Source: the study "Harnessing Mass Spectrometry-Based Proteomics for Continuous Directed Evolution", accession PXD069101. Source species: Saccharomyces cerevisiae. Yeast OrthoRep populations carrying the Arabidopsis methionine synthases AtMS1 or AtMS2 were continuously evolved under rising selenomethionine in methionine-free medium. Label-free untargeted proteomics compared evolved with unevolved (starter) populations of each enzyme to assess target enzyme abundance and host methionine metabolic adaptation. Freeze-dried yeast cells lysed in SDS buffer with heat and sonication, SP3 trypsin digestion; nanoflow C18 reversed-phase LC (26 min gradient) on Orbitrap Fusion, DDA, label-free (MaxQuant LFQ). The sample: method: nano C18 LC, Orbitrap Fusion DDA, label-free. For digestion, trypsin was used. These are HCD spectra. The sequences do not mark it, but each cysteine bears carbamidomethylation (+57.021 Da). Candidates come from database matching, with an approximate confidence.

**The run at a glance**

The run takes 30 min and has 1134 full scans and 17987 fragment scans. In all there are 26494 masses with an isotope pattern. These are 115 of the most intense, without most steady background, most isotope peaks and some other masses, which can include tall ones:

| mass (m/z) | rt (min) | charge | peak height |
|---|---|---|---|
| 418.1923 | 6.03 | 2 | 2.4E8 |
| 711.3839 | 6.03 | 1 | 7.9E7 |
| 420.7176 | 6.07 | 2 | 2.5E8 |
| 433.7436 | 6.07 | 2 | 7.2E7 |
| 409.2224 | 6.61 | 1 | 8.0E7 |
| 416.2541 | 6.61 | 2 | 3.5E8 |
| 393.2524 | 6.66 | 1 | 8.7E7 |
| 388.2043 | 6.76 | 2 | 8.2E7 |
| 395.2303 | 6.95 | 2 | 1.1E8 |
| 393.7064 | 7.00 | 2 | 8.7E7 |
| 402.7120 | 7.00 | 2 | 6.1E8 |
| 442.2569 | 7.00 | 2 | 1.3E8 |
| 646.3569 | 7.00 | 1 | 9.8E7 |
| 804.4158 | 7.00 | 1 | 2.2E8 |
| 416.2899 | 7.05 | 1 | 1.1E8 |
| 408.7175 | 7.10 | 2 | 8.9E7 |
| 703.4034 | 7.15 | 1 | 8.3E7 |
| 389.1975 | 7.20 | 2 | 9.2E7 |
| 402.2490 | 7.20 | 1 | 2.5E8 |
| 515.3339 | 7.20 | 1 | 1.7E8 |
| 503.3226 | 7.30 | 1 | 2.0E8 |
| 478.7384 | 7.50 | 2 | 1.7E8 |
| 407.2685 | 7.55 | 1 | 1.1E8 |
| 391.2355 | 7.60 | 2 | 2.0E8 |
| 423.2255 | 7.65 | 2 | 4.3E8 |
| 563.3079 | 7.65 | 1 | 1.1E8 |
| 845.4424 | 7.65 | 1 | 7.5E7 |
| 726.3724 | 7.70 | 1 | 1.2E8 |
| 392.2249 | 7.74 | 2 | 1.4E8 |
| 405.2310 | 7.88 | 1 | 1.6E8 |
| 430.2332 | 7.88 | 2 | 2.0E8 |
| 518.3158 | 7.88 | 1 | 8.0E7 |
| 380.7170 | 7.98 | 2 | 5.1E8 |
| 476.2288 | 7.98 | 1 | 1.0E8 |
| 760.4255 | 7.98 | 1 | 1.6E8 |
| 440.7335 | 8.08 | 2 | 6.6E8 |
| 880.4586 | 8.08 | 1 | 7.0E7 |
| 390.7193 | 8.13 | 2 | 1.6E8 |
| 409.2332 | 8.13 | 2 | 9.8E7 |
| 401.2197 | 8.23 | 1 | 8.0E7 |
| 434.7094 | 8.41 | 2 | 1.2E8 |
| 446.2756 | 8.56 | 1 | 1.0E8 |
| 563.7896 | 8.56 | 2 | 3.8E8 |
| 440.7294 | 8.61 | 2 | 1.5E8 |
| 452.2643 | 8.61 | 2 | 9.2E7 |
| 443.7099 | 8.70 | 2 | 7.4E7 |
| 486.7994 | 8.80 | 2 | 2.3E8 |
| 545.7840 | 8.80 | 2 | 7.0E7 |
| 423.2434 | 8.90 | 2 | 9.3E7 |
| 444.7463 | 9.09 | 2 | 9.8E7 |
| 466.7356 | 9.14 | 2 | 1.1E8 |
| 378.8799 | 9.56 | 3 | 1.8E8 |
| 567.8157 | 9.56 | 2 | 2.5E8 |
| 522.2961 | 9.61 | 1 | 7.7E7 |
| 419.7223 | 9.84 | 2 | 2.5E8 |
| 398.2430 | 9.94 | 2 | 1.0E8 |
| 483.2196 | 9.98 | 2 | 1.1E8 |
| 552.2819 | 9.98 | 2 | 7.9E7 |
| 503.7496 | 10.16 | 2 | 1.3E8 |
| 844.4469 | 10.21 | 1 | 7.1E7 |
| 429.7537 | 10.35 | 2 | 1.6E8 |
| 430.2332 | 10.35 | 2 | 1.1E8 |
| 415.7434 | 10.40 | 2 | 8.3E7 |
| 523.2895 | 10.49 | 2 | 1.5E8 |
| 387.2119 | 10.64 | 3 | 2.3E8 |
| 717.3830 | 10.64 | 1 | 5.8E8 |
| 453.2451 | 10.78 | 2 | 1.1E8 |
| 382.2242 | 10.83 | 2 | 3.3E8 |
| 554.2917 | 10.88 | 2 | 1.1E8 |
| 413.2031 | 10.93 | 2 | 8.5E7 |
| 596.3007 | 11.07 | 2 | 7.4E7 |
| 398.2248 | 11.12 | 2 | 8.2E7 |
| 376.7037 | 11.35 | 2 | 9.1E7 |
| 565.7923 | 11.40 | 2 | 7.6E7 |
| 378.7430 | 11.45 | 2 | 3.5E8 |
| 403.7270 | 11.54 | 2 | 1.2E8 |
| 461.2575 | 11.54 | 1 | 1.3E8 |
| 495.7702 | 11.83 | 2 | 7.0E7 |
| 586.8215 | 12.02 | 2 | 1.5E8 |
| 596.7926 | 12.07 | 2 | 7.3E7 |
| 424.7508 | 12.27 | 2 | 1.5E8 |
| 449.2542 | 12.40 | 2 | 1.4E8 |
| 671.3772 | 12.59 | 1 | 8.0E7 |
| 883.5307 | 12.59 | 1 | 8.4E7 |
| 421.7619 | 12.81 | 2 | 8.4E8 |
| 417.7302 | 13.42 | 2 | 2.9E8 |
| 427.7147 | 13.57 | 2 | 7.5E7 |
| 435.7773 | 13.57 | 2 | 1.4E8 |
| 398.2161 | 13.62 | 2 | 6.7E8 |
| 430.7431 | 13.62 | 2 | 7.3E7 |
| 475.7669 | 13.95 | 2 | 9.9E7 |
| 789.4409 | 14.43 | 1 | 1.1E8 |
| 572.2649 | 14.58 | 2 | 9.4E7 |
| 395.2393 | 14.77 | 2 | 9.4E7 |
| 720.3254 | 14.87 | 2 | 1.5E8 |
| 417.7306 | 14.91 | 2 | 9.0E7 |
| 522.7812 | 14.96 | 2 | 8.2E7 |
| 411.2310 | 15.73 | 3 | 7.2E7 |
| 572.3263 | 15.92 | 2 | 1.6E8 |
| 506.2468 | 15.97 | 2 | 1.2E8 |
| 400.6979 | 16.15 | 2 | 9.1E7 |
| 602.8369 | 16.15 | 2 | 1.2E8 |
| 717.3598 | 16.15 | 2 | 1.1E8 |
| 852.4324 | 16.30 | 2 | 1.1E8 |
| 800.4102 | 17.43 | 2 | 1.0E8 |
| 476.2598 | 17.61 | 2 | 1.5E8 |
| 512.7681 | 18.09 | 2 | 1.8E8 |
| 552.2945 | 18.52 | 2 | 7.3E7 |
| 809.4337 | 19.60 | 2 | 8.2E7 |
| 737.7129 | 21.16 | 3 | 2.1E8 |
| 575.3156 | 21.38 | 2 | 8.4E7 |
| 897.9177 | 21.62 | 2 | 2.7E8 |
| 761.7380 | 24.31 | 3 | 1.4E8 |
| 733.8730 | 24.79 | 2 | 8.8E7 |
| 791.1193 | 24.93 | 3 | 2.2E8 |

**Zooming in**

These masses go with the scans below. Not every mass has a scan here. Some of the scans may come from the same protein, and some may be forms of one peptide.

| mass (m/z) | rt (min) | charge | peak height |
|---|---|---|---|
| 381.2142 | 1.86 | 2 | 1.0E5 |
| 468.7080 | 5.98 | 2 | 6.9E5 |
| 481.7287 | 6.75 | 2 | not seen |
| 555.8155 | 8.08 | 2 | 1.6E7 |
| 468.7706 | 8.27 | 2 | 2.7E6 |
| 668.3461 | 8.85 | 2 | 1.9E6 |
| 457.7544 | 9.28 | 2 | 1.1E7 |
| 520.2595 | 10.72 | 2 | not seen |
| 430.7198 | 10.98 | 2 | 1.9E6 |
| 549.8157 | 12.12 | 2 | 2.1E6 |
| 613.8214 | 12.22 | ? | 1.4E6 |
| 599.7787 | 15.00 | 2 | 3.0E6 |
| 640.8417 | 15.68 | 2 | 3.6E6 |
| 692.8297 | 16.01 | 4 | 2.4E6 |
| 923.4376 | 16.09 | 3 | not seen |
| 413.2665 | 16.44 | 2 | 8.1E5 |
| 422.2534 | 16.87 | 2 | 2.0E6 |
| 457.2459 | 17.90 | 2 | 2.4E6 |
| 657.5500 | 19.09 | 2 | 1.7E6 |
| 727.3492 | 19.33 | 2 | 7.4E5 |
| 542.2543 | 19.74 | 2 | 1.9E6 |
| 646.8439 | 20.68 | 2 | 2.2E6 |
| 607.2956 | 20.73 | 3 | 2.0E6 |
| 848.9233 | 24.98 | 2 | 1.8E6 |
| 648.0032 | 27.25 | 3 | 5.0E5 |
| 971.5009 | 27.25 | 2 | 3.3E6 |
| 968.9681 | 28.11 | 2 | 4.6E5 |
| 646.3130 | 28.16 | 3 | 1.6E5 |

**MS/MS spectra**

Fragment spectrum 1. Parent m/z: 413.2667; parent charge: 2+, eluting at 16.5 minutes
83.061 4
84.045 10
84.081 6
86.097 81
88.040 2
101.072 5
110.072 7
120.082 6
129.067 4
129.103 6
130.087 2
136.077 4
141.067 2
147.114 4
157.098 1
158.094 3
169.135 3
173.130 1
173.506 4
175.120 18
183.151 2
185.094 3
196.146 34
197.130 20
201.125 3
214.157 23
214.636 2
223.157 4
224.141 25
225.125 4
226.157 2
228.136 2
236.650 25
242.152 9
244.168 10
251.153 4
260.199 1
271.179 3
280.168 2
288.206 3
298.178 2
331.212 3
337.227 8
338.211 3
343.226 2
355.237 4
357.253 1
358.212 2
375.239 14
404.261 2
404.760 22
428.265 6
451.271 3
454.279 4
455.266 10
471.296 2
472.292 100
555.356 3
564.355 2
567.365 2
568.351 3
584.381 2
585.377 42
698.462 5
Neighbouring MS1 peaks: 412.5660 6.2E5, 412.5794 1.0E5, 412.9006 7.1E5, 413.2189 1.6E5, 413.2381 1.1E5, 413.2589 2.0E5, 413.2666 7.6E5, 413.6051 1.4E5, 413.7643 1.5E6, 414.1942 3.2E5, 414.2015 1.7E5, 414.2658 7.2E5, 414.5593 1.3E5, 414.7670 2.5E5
Sequence: QLLNLPK - 0.99
Annotation:
84.045: immonium Q-NH3
84.081: immonium K-NH3
86.097: immonium L/I
101.072: a1
129.103: y1-H2O
130.087: y1-NH3
147.114: y1
214.157: a2
224.141: b2-H2O
225.125: b2-NH3
226.157: y2-H2O
242.152: b2
244.168: y2
337.227: b3-H2O
338.211: b3-NH3
355.237: b3
357.253: y3
404.261: precursor-H2O 2+
451.271: b4-H2O
471.296: y4
564.355: b5-H2O
584.381: y5

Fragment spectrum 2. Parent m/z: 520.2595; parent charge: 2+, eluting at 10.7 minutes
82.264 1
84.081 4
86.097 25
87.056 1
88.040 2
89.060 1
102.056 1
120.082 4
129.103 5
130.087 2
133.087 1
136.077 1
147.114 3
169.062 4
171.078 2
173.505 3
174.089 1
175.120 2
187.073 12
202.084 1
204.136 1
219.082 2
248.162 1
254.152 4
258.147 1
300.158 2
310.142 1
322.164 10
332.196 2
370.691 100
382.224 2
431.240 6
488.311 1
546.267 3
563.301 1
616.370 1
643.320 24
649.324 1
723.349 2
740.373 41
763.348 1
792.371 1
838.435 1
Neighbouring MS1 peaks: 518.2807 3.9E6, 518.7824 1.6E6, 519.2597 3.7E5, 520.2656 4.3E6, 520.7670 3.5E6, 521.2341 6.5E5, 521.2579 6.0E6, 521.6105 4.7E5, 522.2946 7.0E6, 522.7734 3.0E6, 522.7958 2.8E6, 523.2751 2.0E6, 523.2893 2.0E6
Sequence: NSSNEFLTK - 0.90
Annotation:
84.081: immonium K-NH3
86.097: immonium L/I
87.056: a1
102.056: immonium E
120.082: immonium F
129.103: y1-H2O
130.087: y1-NH3
147.114: y1
174.089: a2
202.084: b2
248.162: y2
838.435: y7
Probably co-isolated: EGIPPDQQR (2+, m/z 520.27): y1 175.120, b2 187.073, b3 300.158, y3 431.240, y4 546.267, y5 643.320, y6 740.373

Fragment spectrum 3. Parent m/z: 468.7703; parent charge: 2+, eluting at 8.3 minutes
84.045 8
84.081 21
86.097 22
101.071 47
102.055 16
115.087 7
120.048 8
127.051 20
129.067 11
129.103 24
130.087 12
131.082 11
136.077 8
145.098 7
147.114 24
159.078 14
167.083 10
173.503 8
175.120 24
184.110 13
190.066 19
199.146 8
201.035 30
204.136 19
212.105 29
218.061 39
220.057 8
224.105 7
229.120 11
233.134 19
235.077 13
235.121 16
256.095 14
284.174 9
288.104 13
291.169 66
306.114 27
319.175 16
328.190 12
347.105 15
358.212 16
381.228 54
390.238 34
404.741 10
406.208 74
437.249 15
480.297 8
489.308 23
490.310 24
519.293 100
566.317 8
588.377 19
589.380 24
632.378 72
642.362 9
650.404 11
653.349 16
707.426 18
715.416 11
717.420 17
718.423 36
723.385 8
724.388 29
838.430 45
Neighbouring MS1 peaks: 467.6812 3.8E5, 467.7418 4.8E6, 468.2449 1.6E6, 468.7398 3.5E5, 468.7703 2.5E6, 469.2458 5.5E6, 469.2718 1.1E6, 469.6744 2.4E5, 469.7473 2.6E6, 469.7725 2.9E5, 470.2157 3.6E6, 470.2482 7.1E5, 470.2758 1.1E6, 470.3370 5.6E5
Sequence: GATGGLVPHK - 0.99
Annotation:
84.081: immonium K-NH3
86.097: immonium L/I
101.071: a2
129.067: b2
129.103: y1-H2O
130.087: y1-NH3
147.114: y1
212.105: b3-H2O
284.174: y2
381.228: y3
404.741: y8 2+
480.297: y4
650.404: y6
707.426: y7

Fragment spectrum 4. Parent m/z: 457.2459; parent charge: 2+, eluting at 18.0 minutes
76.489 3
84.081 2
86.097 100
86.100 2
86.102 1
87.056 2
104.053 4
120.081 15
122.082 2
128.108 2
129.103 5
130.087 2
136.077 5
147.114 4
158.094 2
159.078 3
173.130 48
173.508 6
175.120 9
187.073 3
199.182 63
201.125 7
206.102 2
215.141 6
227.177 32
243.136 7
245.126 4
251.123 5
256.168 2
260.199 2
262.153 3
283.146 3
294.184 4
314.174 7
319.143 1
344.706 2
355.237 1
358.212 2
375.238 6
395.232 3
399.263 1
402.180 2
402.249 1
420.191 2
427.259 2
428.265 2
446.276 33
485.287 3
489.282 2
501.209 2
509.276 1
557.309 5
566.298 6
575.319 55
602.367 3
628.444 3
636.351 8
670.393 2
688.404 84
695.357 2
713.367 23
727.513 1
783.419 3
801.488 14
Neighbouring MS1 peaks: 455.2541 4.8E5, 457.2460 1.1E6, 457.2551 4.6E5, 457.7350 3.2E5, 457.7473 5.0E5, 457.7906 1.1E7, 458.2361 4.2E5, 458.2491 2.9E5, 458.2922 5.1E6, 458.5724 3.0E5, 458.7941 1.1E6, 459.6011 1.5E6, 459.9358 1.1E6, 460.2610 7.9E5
Sequence: SIFGNTFK - 0.99
Annotation:
84.081: immonium K-NH3
86.097: immonium L/I
87.056: immonium N
120.081: immonium F
129.103: y1-H2O
130.087: y1-NH3
147.114: y1
173.130: a2
201.125: b2
294.184: y2
319.143: int. FGN
395.232: y3
420.191: int. FGNT
509.276: y4
566.298: y5
695.357: y6-H2O
713.367: y6

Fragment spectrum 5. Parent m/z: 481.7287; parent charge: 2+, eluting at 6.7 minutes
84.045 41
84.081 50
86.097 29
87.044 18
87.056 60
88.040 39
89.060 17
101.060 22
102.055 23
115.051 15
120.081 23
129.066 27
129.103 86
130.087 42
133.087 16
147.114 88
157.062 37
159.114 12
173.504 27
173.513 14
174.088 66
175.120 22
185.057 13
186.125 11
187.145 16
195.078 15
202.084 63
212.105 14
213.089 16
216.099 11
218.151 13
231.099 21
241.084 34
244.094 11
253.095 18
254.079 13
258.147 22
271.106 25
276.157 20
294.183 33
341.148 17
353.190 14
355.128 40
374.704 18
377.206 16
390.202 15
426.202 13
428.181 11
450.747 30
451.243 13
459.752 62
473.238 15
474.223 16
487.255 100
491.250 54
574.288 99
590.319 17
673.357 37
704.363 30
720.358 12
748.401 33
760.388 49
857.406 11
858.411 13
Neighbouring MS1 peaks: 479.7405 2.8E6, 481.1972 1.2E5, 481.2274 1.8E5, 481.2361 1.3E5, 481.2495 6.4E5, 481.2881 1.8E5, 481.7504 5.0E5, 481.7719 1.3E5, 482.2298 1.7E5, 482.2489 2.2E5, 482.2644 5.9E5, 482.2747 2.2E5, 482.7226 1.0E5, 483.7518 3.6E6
Sequence: EENVNTEK - 0.99
Annotation:
84.045: immonium E-H2O
84.081: immonium K-NH3
87.056: immonium N
102.055: a1
129.103: y1-H2O
130.087: y1-NH3
147.114: y1
231.099: a2
241.084: b2-H2O
258.147: y2-H2O
276.157: y2
355.128: b3-H2O
377.206: y3
473.238: y4-H2O
474.223: y4-NH3
491.250: y4
590.319: y5
704.363: y6

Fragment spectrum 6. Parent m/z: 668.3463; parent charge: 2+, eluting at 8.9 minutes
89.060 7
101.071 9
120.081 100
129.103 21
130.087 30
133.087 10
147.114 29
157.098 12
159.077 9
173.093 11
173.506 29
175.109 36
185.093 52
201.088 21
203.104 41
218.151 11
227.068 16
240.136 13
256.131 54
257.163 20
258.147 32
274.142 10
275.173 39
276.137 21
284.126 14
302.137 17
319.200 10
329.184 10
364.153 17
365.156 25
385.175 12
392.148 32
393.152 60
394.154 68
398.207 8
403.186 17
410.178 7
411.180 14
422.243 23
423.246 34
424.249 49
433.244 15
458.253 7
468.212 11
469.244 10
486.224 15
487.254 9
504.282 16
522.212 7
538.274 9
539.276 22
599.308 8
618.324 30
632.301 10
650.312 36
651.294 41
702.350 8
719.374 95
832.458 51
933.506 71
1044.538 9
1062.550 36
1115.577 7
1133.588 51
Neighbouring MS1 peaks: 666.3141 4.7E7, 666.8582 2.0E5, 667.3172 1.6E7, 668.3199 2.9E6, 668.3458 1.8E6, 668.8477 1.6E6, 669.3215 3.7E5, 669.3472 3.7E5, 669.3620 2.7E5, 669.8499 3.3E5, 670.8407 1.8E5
Sequence: TTAETITNANTAK - 0.99
Annotation:
129.103: y1-H2O
130.087: y1-NH3
147.114: y1
173.093: int. TA
175.109: a2
185.093: b2-H2O
201.088: int. AE
203.104: b2
218.151: y2
256.131: b3-H2O
274.142: b3
284.126: int. TAE-H2O
302.137: int. TAE
319.200: y3
329.184: int. ITN
385.175: b4-H2O
403.186: b4
433.244: y4
458.253: y9-H2O 2+
486.224: b5-H2O
487.254: y5-NH3
504.282: y5
599.308: b6-H2O
618.324: y6
702.350: y7-NH3
719.374: y7
832.458: y8
933.506: y9
1044.538: y10-H2O
1062.550: y10
1115.577: y11-H2O
1133.588: y11

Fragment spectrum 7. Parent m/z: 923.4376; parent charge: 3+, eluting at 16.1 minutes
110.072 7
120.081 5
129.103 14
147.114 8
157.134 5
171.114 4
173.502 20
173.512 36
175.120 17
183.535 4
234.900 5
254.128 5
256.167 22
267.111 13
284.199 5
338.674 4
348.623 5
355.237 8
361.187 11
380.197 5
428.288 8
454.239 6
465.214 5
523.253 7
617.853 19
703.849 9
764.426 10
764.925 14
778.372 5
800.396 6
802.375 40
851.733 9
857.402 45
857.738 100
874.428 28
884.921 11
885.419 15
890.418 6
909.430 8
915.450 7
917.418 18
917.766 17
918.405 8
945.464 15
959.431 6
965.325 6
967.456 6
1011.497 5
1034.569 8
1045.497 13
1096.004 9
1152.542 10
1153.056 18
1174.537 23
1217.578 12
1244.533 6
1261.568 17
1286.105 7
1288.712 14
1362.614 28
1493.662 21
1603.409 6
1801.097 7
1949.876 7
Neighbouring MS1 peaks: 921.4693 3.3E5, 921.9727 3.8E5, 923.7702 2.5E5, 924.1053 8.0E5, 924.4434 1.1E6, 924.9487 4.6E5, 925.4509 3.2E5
Sequence: TPHEIQEANSVDMSALKDPQTDADR - 0.90
Annotation:
110.072: immonium H
171.114: a2
175.120: y1
361.187: y3
380.197: int. HEI
465.214: b4
523.253: y9 2+
802.375: y7
857.402: y23 3+
857.738: y23 3+ iso1
917.766: precursor-NH3 3+
967.456: y18 2+
1045.497: y9
1096.004: y20 2+
1152.542: y21 2+

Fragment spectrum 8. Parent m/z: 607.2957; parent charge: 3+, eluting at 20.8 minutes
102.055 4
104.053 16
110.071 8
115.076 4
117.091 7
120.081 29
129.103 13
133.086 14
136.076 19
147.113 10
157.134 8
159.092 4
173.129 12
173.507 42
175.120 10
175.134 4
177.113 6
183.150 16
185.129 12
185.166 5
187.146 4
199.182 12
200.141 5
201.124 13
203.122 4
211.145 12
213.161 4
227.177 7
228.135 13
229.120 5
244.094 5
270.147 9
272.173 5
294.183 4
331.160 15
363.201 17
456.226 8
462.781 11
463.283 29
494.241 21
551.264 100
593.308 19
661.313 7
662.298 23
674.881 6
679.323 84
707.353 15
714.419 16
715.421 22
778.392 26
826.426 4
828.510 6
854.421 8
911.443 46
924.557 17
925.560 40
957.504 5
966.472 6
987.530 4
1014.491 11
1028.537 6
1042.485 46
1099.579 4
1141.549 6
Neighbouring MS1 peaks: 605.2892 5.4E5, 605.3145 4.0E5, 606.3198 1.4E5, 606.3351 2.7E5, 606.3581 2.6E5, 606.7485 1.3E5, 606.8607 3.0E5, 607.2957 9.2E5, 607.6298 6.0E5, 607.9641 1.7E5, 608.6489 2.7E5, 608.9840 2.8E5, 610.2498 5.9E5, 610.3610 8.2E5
Sequence: DLQHVNFGMVQGMSTR - 0.99
Annotation:
104.053: immonium M
110.071: immonium H
120.081: immonium F
175.120: y1
200.141: int. VQ-CO
201.124: a2
228.135: int. VQ
229.120: b2
331.160: y6-H2O 2+
363.201: y3
456.226: b8 2+
494.241: b4
551.264: y5
593.308: b5
661.313: y6-H2O
662.298: y6-NH3
679.323: y6
707.353: b6
778.392: y7
826.426: a7
854.421: b7
911.443: b8
1014.491: a9
1042.485: b9
1141.549: b10

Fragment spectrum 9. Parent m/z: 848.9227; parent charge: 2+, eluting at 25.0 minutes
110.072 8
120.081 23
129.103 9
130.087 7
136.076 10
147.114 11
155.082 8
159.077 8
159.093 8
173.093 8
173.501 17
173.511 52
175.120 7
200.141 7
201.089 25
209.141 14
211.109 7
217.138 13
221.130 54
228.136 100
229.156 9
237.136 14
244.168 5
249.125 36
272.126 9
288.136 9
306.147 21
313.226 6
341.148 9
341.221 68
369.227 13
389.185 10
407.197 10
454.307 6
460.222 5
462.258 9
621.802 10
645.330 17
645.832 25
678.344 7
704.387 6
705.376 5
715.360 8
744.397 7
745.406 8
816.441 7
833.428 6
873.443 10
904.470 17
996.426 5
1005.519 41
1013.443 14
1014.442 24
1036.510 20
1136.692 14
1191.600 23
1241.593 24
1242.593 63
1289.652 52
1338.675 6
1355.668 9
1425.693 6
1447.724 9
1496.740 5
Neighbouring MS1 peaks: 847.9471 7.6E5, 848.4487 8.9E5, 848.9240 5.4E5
Sequence: AEASFWTAEEIDLSK - 0.90
Annotation:
120.081: immonium F
129.103: y1-H2O
130.087: y1-NH3
147.114: y1
159.093: immonium W
173.093: a2
201.089: b2
272.126: b3
288.136: int. ASF-H2O
306.147: int. ASF
341.148: b4-H2O
462.258: y4
704.387: y6
833.428: y7
904.470: y8
1005.519: y9
1191.600: y10
1338.675: y11
1425.693: y12
1496.740: y13

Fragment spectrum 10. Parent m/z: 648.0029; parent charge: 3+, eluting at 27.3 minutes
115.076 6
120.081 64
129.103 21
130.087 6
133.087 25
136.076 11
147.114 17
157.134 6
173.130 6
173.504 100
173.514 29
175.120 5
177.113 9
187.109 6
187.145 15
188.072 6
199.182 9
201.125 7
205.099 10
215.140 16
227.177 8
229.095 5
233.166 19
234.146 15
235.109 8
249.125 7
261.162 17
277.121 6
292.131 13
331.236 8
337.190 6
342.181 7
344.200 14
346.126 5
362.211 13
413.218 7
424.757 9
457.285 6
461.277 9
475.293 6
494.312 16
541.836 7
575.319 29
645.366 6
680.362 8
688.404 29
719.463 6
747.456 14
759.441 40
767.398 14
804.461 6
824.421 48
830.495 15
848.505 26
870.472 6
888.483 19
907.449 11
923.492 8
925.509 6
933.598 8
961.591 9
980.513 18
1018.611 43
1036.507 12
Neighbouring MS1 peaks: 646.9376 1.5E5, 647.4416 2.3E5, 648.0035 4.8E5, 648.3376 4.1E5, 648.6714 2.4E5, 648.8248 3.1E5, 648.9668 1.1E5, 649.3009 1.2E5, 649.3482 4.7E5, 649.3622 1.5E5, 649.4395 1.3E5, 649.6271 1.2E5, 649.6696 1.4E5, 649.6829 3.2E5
Sequence: IFTLSTEDFEAINNISK - 0.99
Annotation:
120.081: immonium F
129.103: y1-H2O
130.087: y1-NH3
147.114: y1
233.166: a2
234.146: y2
261.162: b2
342.181: int. INN
344.200: b3-H2O
346.126: int. TED
362.211: b3
413.218: int. AINN
457.285: b4-H2O
461.277: y4
475.293: b4
575.319: y5
645.366: b6-H2O
688.404: y6
759.441: y7
870.472: y8-H2O
888.483: y8
907.449: b8
1036.507: b9-H2O

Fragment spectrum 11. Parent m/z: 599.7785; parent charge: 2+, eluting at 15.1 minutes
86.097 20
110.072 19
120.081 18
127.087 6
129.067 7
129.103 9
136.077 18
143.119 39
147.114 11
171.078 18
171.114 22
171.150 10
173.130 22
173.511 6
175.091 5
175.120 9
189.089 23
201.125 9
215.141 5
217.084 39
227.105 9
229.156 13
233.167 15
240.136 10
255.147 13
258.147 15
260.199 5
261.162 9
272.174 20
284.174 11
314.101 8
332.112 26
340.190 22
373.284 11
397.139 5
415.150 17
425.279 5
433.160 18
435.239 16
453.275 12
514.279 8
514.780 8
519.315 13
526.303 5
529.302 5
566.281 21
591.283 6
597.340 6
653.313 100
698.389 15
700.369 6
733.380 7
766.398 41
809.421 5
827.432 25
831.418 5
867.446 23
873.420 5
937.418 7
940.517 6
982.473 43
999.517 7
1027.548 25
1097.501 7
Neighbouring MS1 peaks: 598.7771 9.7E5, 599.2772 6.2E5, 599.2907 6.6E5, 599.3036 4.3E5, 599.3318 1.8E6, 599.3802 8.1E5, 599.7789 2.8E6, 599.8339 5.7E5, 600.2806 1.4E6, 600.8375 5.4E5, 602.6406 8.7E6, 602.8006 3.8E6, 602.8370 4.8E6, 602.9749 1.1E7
Sequence: TDDTLSMYPR - 0.99
Annotation:
86.097: immonium L/I
136.077: immonium Y
173.130: int. LS-CO
175.120: y1
189.089: a2
201.125: int. LS
215.141: int. TL
217.084: b2
255.147: y2-NH3
272.174: y2
314.101: b3-H2O
332.112: b3
415.150: b4-H2O
433.160: b4
435.239: y3
566.281: y4
653.313: y5
766.398: y6
867.446: y7
982.473: y8
1097.501: y9

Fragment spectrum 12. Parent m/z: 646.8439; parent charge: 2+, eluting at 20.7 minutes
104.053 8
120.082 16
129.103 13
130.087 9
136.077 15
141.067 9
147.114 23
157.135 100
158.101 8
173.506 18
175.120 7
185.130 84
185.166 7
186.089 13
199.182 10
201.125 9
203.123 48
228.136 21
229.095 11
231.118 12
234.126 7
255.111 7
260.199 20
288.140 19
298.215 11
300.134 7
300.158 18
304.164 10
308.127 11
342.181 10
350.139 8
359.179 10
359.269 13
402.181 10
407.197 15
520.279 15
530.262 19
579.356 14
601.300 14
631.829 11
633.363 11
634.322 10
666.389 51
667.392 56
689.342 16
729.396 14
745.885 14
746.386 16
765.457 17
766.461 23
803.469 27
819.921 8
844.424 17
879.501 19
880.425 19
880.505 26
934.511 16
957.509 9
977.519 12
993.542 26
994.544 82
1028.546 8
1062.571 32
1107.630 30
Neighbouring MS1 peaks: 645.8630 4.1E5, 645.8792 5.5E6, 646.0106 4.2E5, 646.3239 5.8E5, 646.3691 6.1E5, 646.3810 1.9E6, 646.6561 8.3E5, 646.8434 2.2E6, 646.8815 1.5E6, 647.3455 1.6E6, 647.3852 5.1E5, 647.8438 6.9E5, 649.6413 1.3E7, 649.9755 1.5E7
Sequence: MVGAMGLLSSAGAK - 0.99
Annotation:
104.053: immonium M
129.103: y1-H2O
130.087: y1-NH3
147.114: y1
201.125: y2-NH3
203.123: a2
231.118: b2
288.140: b3
359.179: b4
520.279: y6
633.363: y7
803.469: y9
934.511: y10
1062.571: y12

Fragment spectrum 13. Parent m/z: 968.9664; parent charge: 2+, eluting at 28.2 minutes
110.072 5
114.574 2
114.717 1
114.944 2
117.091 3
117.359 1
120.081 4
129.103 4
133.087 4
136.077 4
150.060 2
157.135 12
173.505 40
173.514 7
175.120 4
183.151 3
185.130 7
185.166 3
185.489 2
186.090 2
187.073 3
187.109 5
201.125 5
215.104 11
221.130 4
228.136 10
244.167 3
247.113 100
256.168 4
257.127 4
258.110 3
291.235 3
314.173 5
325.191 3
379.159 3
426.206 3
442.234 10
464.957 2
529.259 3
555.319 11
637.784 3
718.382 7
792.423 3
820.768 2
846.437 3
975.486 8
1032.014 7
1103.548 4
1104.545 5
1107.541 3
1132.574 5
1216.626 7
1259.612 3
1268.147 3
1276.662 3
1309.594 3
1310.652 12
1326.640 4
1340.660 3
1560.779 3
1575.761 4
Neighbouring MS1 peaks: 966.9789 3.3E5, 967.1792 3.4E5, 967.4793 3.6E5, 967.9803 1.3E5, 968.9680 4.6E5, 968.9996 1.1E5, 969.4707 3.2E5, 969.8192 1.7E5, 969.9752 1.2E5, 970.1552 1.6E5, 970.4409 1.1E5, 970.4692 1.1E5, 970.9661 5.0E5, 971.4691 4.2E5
Sequence: DVVQLYQEQLSAQGMPM - 0.99
Annotation:
136.077: immonium Y
150.060: y1
186.090: int. QG
187.109: a2
201.125: int. LS
215.104: b2
228.136: int. VQ
247.113: y2
257.127: int. AQG
258.110: int. QE
314.173: b3
442.234: b4
555.319: b5
718.382: b6
846.437: b7
975.486: b8
1103.548: b9
1104.545: b9 iso1
1216.626: b10

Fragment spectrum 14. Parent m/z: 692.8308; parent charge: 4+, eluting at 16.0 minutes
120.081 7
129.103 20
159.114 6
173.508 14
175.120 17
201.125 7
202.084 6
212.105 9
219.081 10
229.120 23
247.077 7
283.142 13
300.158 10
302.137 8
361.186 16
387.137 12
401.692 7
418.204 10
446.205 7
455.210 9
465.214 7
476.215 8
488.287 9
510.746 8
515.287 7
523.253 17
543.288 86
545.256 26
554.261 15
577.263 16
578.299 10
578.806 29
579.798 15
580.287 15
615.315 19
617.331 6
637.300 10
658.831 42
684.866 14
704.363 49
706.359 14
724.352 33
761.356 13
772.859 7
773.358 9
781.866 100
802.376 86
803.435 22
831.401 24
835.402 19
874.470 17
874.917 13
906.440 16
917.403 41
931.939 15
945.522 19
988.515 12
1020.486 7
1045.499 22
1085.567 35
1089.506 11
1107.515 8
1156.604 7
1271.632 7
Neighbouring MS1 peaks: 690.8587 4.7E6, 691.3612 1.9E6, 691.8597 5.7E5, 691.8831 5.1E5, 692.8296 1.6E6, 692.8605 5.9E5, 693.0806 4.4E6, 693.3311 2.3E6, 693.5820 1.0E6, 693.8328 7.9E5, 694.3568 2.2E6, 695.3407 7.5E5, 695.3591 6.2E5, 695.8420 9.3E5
Same neutral mass as scan 7, at another charge and at about the same time. The peaks in common include that scan's b4, y1, y3, y7, y9 and y9 2+.
Sequence: TPHEIQEANSVDMSALKDPQTDADR - 0.99
Annotation:
175.120: y1
202.084: int. NS
219.081: int. MS
247.077: int. DM
302.137: int. SVD
361.186: y3
401.692: y7 2+
418.204: b7 2+
465.214: b4
476.215: y4
510.746: b9 2+
523.253: y9 2+
545.256: b10-H2O 2+
554.261: b10 2+
577.263: y5
578.299: b5
579.798: y10 2+
615.315: y11 2+
658.831: y12 2+
706.359: b6
724.352: y13 2+
772.859: y14-H2O 2+
773.358: y14-NH3 2+
781.866: y14 2+
802.376: y7
831.401: y15 2+
835.402: b7
874.917: y16 2+
906.440: b8
917.403: y8
931.939: y17 2+
1020.486: b9
1045.499: y9
1089.506: b10-H2O
1107.515: b10

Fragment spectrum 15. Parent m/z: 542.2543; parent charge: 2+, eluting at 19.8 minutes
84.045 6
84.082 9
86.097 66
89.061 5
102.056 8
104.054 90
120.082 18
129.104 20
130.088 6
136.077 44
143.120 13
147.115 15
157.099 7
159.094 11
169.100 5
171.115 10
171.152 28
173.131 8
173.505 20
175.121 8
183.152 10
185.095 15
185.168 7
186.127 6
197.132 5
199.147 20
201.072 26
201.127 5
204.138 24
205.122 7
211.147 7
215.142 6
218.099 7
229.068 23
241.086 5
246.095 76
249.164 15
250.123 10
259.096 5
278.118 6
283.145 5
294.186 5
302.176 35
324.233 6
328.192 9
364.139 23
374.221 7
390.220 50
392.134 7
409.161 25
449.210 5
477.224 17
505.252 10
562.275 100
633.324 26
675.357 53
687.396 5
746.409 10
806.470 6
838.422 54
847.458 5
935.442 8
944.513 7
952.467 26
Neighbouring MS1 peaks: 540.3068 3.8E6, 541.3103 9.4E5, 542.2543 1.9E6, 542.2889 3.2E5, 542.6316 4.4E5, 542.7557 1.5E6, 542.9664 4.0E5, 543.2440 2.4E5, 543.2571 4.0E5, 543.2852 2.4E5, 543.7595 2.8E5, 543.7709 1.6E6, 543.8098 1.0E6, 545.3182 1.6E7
Sequence: MNYLGDWGK - 0.99
Annotation:
84.082: immonium K-NH3
86.097: immonium L/I
104.054: immonium M
129.104: y1-H2O
130.088: y1-NH3
136.077: immonium Y
143.120: int. LG-CO
147.115: y1
159.094: immonium W
171.115: int. LG
186.127: y2-H2O
204.138: y2
218.099: a2
229.068: b2-NH3
246.095: b2
250.123: int. NY-CO
278.118: int. NY
390.220: y3
392.134: b3-NH3
409.161: b3
449.210: int. YLGD
505.252: y4
562.275: y5
675.357: y6
838.422: y7
935.442: y8-NH3
952.467: y8

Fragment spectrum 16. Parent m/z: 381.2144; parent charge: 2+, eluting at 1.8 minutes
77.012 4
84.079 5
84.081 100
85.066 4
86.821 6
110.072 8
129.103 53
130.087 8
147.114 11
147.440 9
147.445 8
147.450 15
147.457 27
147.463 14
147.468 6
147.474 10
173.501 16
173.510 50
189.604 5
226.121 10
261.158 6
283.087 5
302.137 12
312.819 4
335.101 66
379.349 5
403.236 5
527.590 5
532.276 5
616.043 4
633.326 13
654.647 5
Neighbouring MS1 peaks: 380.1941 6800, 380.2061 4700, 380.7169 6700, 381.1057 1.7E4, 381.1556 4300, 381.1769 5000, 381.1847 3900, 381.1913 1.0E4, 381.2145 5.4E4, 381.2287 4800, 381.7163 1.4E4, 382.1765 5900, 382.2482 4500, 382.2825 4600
Sequence: KTEAANK - 0.90
Annotation:
84.081: immonium K-NH3
129.103: y1-H2O
130.087: y1-NH3
147.114: y1
261.158: y2
403.236: y4
532.276: y5
633.326: y6

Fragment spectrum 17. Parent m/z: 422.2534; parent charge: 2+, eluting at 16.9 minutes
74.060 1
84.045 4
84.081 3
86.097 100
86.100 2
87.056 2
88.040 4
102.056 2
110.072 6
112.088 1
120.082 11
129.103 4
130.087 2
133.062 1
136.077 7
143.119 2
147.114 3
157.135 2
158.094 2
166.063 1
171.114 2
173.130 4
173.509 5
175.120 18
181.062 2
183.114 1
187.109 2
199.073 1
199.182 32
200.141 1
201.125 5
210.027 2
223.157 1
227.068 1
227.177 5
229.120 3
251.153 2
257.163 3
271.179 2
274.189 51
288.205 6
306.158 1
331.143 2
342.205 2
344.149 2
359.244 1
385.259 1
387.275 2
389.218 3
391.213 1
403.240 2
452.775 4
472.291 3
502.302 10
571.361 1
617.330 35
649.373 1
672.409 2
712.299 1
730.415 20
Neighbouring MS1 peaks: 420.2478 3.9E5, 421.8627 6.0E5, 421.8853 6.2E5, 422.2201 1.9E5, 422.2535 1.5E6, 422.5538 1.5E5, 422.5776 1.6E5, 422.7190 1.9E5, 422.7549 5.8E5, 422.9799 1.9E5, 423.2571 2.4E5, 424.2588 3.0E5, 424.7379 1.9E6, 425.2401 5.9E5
Sequence: ILDIDVR - 0.99
Annotation:
86.097: immonium L/I
88.040: immonium D
112.088: immonium R-NH3
158.094: y1-NH3
175.120: y1
199.182: a2
201.125: int. LD-CO
227.177: b2
229.120: int. LD
257.163: y2-NH3
274.189: y2
342.205: b3
344.149: int. DID
389.218: y3
502.302: y4
617.330: y5
730.415: y6

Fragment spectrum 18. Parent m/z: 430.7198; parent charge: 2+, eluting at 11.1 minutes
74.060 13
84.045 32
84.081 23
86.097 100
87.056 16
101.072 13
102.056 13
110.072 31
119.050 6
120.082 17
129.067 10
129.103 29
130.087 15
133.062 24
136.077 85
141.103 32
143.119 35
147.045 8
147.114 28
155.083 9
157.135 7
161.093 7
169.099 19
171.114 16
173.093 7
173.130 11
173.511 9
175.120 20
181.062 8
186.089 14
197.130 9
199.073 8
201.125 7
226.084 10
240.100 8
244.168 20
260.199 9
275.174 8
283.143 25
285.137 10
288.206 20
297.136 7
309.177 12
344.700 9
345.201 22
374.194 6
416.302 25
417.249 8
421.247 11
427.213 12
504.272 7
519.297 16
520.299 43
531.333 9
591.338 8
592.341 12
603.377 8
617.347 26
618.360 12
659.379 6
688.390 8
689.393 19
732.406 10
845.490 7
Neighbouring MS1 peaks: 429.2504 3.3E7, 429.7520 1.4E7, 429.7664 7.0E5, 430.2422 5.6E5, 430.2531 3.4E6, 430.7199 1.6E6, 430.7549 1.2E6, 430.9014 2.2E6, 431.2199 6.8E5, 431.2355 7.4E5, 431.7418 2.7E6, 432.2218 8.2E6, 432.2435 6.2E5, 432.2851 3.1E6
Sequence: no peptide assigned

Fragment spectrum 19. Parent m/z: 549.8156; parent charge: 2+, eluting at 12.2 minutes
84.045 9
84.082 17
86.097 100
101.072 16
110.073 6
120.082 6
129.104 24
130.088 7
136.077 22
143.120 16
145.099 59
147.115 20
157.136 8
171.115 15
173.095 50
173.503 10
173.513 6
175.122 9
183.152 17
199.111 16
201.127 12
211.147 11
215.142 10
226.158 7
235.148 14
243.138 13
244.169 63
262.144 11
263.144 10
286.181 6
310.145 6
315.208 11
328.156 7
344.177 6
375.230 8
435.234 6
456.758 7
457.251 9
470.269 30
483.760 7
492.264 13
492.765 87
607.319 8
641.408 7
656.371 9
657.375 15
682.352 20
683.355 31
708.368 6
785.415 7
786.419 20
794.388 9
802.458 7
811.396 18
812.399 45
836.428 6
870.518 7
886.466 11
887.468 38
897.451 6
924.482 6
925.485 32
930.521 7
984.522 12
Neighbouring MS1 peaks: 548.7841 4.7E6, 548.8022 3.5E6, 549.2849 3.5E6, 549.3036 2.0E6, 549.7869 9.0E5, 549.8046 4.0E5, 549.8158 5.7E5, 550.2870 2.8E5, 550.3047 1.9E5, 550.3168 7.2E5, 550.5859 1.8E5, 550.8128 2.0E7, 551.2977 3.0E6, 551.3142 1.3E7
Sequence: EVTQVNLPAK - 0.30
Annotation:
84.045: immonium E-H2O
84.082: immonium K-NH3
86.097: immonium L/I
101.072: immonium Q
129.104: y1-H2O
130.088: y1-NH3
147.115: y1
201.127: a2
315.208: y3
641.408: y6
870.518: y8

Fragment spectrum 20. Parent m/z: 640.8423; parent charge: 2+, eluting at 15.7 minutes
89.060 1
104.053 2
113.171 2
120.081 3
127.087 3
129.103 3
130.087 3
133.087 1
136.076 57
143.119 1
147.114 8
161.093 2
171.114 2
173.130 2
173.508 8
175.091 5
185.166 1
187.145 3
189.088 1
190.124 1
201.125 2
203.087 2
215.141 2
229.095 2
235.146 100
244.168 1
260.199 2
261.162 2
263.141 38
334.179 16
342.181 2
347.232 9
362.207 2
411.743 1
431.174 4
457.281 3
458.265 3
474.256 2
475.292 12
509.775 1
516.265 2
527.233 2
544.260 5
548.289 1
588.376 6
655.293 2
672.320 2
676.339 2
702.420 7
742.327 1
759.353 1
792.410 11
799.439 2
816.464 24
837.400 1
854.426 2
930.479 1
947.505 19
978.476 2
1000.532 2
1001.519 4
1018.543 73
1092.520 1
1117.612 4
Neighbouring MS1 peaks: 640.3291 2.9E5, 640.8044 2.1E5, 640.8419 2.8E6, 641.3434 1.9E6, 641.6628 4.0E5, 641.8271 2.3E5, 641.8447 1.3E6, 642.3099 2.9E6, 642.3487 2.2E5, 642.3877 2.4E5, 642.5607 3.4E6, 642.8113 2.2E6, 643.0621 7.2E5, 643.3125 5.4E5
Sequence: YVAMNNIQSIK - 0.99
Annotation:
104.053: immonium M
129.103: y1-H2O
130.087: y1-NH3
136.076: immonium Y
143.119: int. VA-CO
147.114: y1
171.114: int. VA
173.130: int. SI-CO
175.091: int. AM-CO
201.125: int. SI
203.087: int. AM
229.095: int. NN
235.146: a2
260.199: y2
263.141: b2
334.179: b3
342.181: int. NNI
347.232: y3
431.174: int. AMNN
457.281: y4-H2O
458.265: y4-NH3
474.256: y8 2+
475.292: y4
509.775: y9 2+
588.376: y5
702.420: y6
799.439: y7-NH3
816.464: y7
930.479: y8-NH3
947.505: y8
1000.532: y9-H2O
1001.519: y9-NH3
1018.543: y9
1117.612: y10

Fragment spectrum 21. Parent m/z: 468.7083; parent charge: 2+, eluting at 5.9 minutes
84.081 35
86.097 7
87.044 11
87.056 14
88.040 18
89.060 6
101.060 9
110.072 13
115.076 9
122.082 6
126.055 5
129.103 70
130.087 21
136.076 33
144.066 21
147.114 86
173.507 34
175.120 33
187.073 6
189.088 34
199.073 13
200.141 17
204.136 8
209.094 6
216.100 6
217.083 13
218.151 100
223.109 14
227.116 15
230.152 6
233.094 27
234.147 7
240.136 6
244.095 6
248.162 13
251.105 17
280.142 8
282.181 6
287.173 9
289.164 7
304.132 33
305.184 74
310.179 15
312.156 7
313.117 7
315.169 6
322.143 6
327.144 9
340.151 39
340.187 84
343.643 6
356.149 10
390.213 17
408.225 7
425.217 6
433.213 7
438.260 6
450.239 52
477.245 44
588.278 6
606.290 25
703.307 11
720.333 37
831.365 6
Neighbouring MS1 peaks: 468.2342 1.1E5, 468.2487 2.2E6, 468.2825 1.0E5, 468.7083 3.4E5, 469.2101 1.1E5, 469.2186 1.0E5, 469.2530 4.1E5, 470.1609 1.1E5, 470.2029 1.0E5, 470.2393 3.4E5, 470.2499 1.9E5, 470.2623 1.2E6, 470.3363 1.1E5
Sequence: DTNESTNR - 0.99
Annotation:
87.056: immonium N
88.040: a1
175.120: y1
189.088: a2
199.073: b2-H2O
217.083: b2
289.164: y2
313.117: b3-H2O
390.213: y3
477.245: y4
588.278: y5-H2O
606.290: y5
703.307: y6-NH3
720.333: y6

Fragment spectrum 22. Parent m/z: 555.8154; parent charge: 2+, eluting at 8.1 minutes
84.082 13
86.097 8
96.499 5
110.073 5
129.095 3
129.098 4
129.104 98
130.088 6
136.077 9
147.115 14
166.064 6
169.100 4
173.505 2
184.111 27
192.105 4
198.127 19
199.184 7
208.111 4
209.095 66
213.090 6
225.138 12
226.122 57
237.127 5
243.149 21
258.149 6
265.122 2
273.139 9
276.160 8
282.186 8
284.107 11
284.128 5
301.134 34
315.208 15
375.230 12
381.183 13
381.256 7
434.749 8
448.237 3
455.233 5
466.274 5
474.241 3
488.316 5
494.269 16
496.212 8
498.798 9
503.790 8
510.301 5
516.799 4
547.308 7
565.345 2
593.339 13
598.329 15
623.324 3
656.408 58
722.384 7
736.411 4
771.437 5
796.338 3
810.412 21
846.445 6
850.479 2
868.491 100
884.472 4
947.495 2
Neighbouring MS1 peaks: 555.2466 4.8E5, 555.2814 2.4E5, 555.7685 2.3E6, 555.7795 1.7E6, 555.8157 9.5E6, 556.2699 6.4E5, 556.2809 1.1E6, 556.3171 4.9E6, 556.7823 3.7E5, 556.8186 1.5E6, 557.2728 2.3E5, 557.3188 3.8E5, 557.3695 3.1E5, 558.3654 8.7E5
Sequence: NKPDPAIVEK - 0.99
Annotation:
84.082: immonium K-NH3
86.097: immonium L/I
129.104: y1-H2O
130.088: y1-NH3
147.115: y1
169.100: int. PA
213.090: int. PD
225.138: b2-H2O
226.122: b2-NH3
243.149: b2
258.149: y2-H2O
276.160: y2
282.186: int. PAI
284.128: int. DPA
375.230: y3
381.183: int. PDPA
381.256: int. PAIV
434.749: y8 2+
455.233: b4
488.316: y4
494.269: int. PDPAI
498.798: y9 2+
510.301: int. PAIVE
547.308: precursor-NH3 2+
593.339: int. PDPAIV
623.324: b6
656.408: y6
736.411: b7
771.437: y7
850.479: y8-H2O
868.491: y8
947.495: b9-NH3

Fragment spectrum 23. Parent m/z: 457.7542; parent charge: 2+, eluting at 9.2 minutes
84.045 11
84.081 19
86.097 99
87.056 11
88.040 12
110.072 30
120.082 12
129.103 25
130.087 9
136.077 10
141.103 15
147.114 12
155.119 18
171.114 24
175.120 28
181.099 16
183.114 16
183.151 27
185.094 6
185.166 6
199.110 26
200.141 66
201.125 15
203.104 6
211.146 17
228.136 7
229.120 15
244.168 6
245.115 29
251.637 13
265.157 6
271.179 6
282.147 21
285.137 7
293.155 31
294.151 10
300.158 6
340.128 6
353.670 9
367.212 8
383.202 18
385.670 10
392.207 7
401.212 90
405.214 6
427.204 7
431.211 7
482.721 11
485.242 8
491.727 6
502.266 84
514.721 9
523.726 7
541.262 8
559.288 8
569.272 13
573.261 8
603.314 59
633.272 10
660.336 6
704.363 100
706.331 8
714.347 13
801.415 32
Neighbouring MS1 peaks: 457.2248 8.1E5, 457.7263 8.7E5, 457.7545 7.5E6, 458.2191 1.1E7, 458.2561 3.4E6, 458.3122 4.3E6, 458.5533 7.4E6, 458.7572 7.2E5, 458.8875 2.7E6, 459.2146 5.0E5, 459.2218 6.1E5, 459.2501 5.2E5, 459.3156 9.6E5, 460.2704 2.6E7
Sequence: LPTTPTER - 0.99
Annotation:
84.045: immonium E-H2O
86.097: immonium L/I
171.114: int. PT-CO
175.120: y1
181.099: int. PT-H2O
183.151: a2
185.094: int. TT-H2O
199.110: int. PT
203.104: int. TT
211.146: b2
251.637: y4 2+
282.147: int. PTT-H2O
293.155: y5-H2O 2+
300.158: int. PTT
392.207: y7-H2O 2+
401.212: y7 2+
405.214: y3
485.242: y4-NH3
502.266: y4
603.314: y5
704.363: y6
801.415: y7

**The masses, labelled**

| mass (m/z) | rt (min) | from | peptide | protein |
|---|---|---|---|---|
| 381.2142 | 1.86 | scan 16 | KTEAANK | ZEO1 |
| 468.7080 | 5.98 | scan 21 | DTNESTNR | ERV25 |
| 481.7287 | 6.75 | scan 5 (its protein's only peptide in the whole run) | EENVNTEK | YKL023W (rests on one peptide) |
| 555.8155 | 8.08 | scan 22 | NKPDPAIVEK | RNR2 |
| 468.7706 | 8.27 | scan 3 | GATGGLVPHK | PGI1 |
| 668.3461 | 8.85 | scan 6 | TTAETITNANTAK | PGI1 |
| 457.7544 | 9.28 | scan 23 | LPTTPTER | GLK1 |
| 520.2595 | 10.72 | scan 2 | NSSNEFLTK | RCK2 |
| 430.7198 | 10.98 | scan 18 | no label | - |
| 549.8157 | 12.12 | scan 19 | EVTQVNLPAK (only a guess) | ATP16, if the peptide is right |
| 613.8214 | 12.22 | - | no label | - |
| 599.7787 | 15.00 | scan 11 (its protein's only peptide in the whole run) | TDDTLSMYPR | GPG1 (rests on one peptide) |
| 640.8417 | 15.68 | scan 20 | YVAMNNIQSIK | HTS1 |
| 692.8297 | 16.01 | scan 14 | TPHEIQEANSVDMSALKDPQTDADR | RIP1 |
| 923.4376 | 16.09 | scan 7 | TPHEIQEANSVDMSALKDPQTDADR | RIP1 |
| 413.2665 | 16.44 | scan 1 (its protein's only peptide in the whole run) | QLLNLPK | MXR2 (rests on one peptide) |
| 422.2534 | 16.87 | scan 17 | ILDIDVR | CAF16 |
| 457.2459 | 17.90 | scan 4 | SIFGNTFK | CPR5 |
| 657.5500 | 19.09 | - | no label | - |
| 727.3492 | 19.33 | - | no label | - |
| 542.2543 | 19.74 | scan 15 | MNYLGDWGK | YDR341C |
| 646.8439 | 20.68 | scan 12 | MVGAMGLLSSAGAK | RIP1 |
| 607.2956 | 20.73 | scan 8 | DLQHVNFGMVQGMSTR | YDR341C |
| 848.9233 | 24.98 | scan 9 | AEASFWTAEEIDLSK | RNR2 |
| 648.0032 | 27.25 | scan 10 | IFTLSTEDFEAINNISK | GCY1 |
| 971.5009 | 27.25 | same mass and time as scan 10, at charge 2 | IFTLSTEDFEAINNISK | GCY1 |
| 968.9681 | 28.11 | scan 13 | DVVQLYQEQLSAQGMPM | GLK1 |
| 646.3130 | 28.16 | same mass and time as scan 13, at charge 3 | DVVQLYQEQLSAQGMPM | GLK1 |

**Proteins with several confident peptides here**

- Scans 3 and 6: 2 peptides of Glucose-6-phosphate isomerase (PGI1, P12709). These scans cover residues 222-234 and 458-467 of its 554 residues.
- Scans 7, 12 and 14: 2 peptides of Cytochrome b-c1 complex subunit Rieske, mitochondrial (RIP1, P08067). These scans cover residues 59-72 and 122-146 of its 215 residues.
- Scans 8 and 15: 2 peptides of Arginine--tRNA ligase, cytoplasmic (YDR341C, Q05506). These scans cover residues 186-194 and 396-411 of its 607 residues.
- Scans 9 and 22: 2 peptides of Ribonucleoside-diphosphate reductase small chain 1 (RNR2, P09938). These scans cover residues 103-117 and 289-298 of its 399 residues.
- Scans 13 and 23: 2 peptides of Glucokinase-1 (GLK1, P17709). These scans cover residues 193-209 and 397-404 of its 500 residues.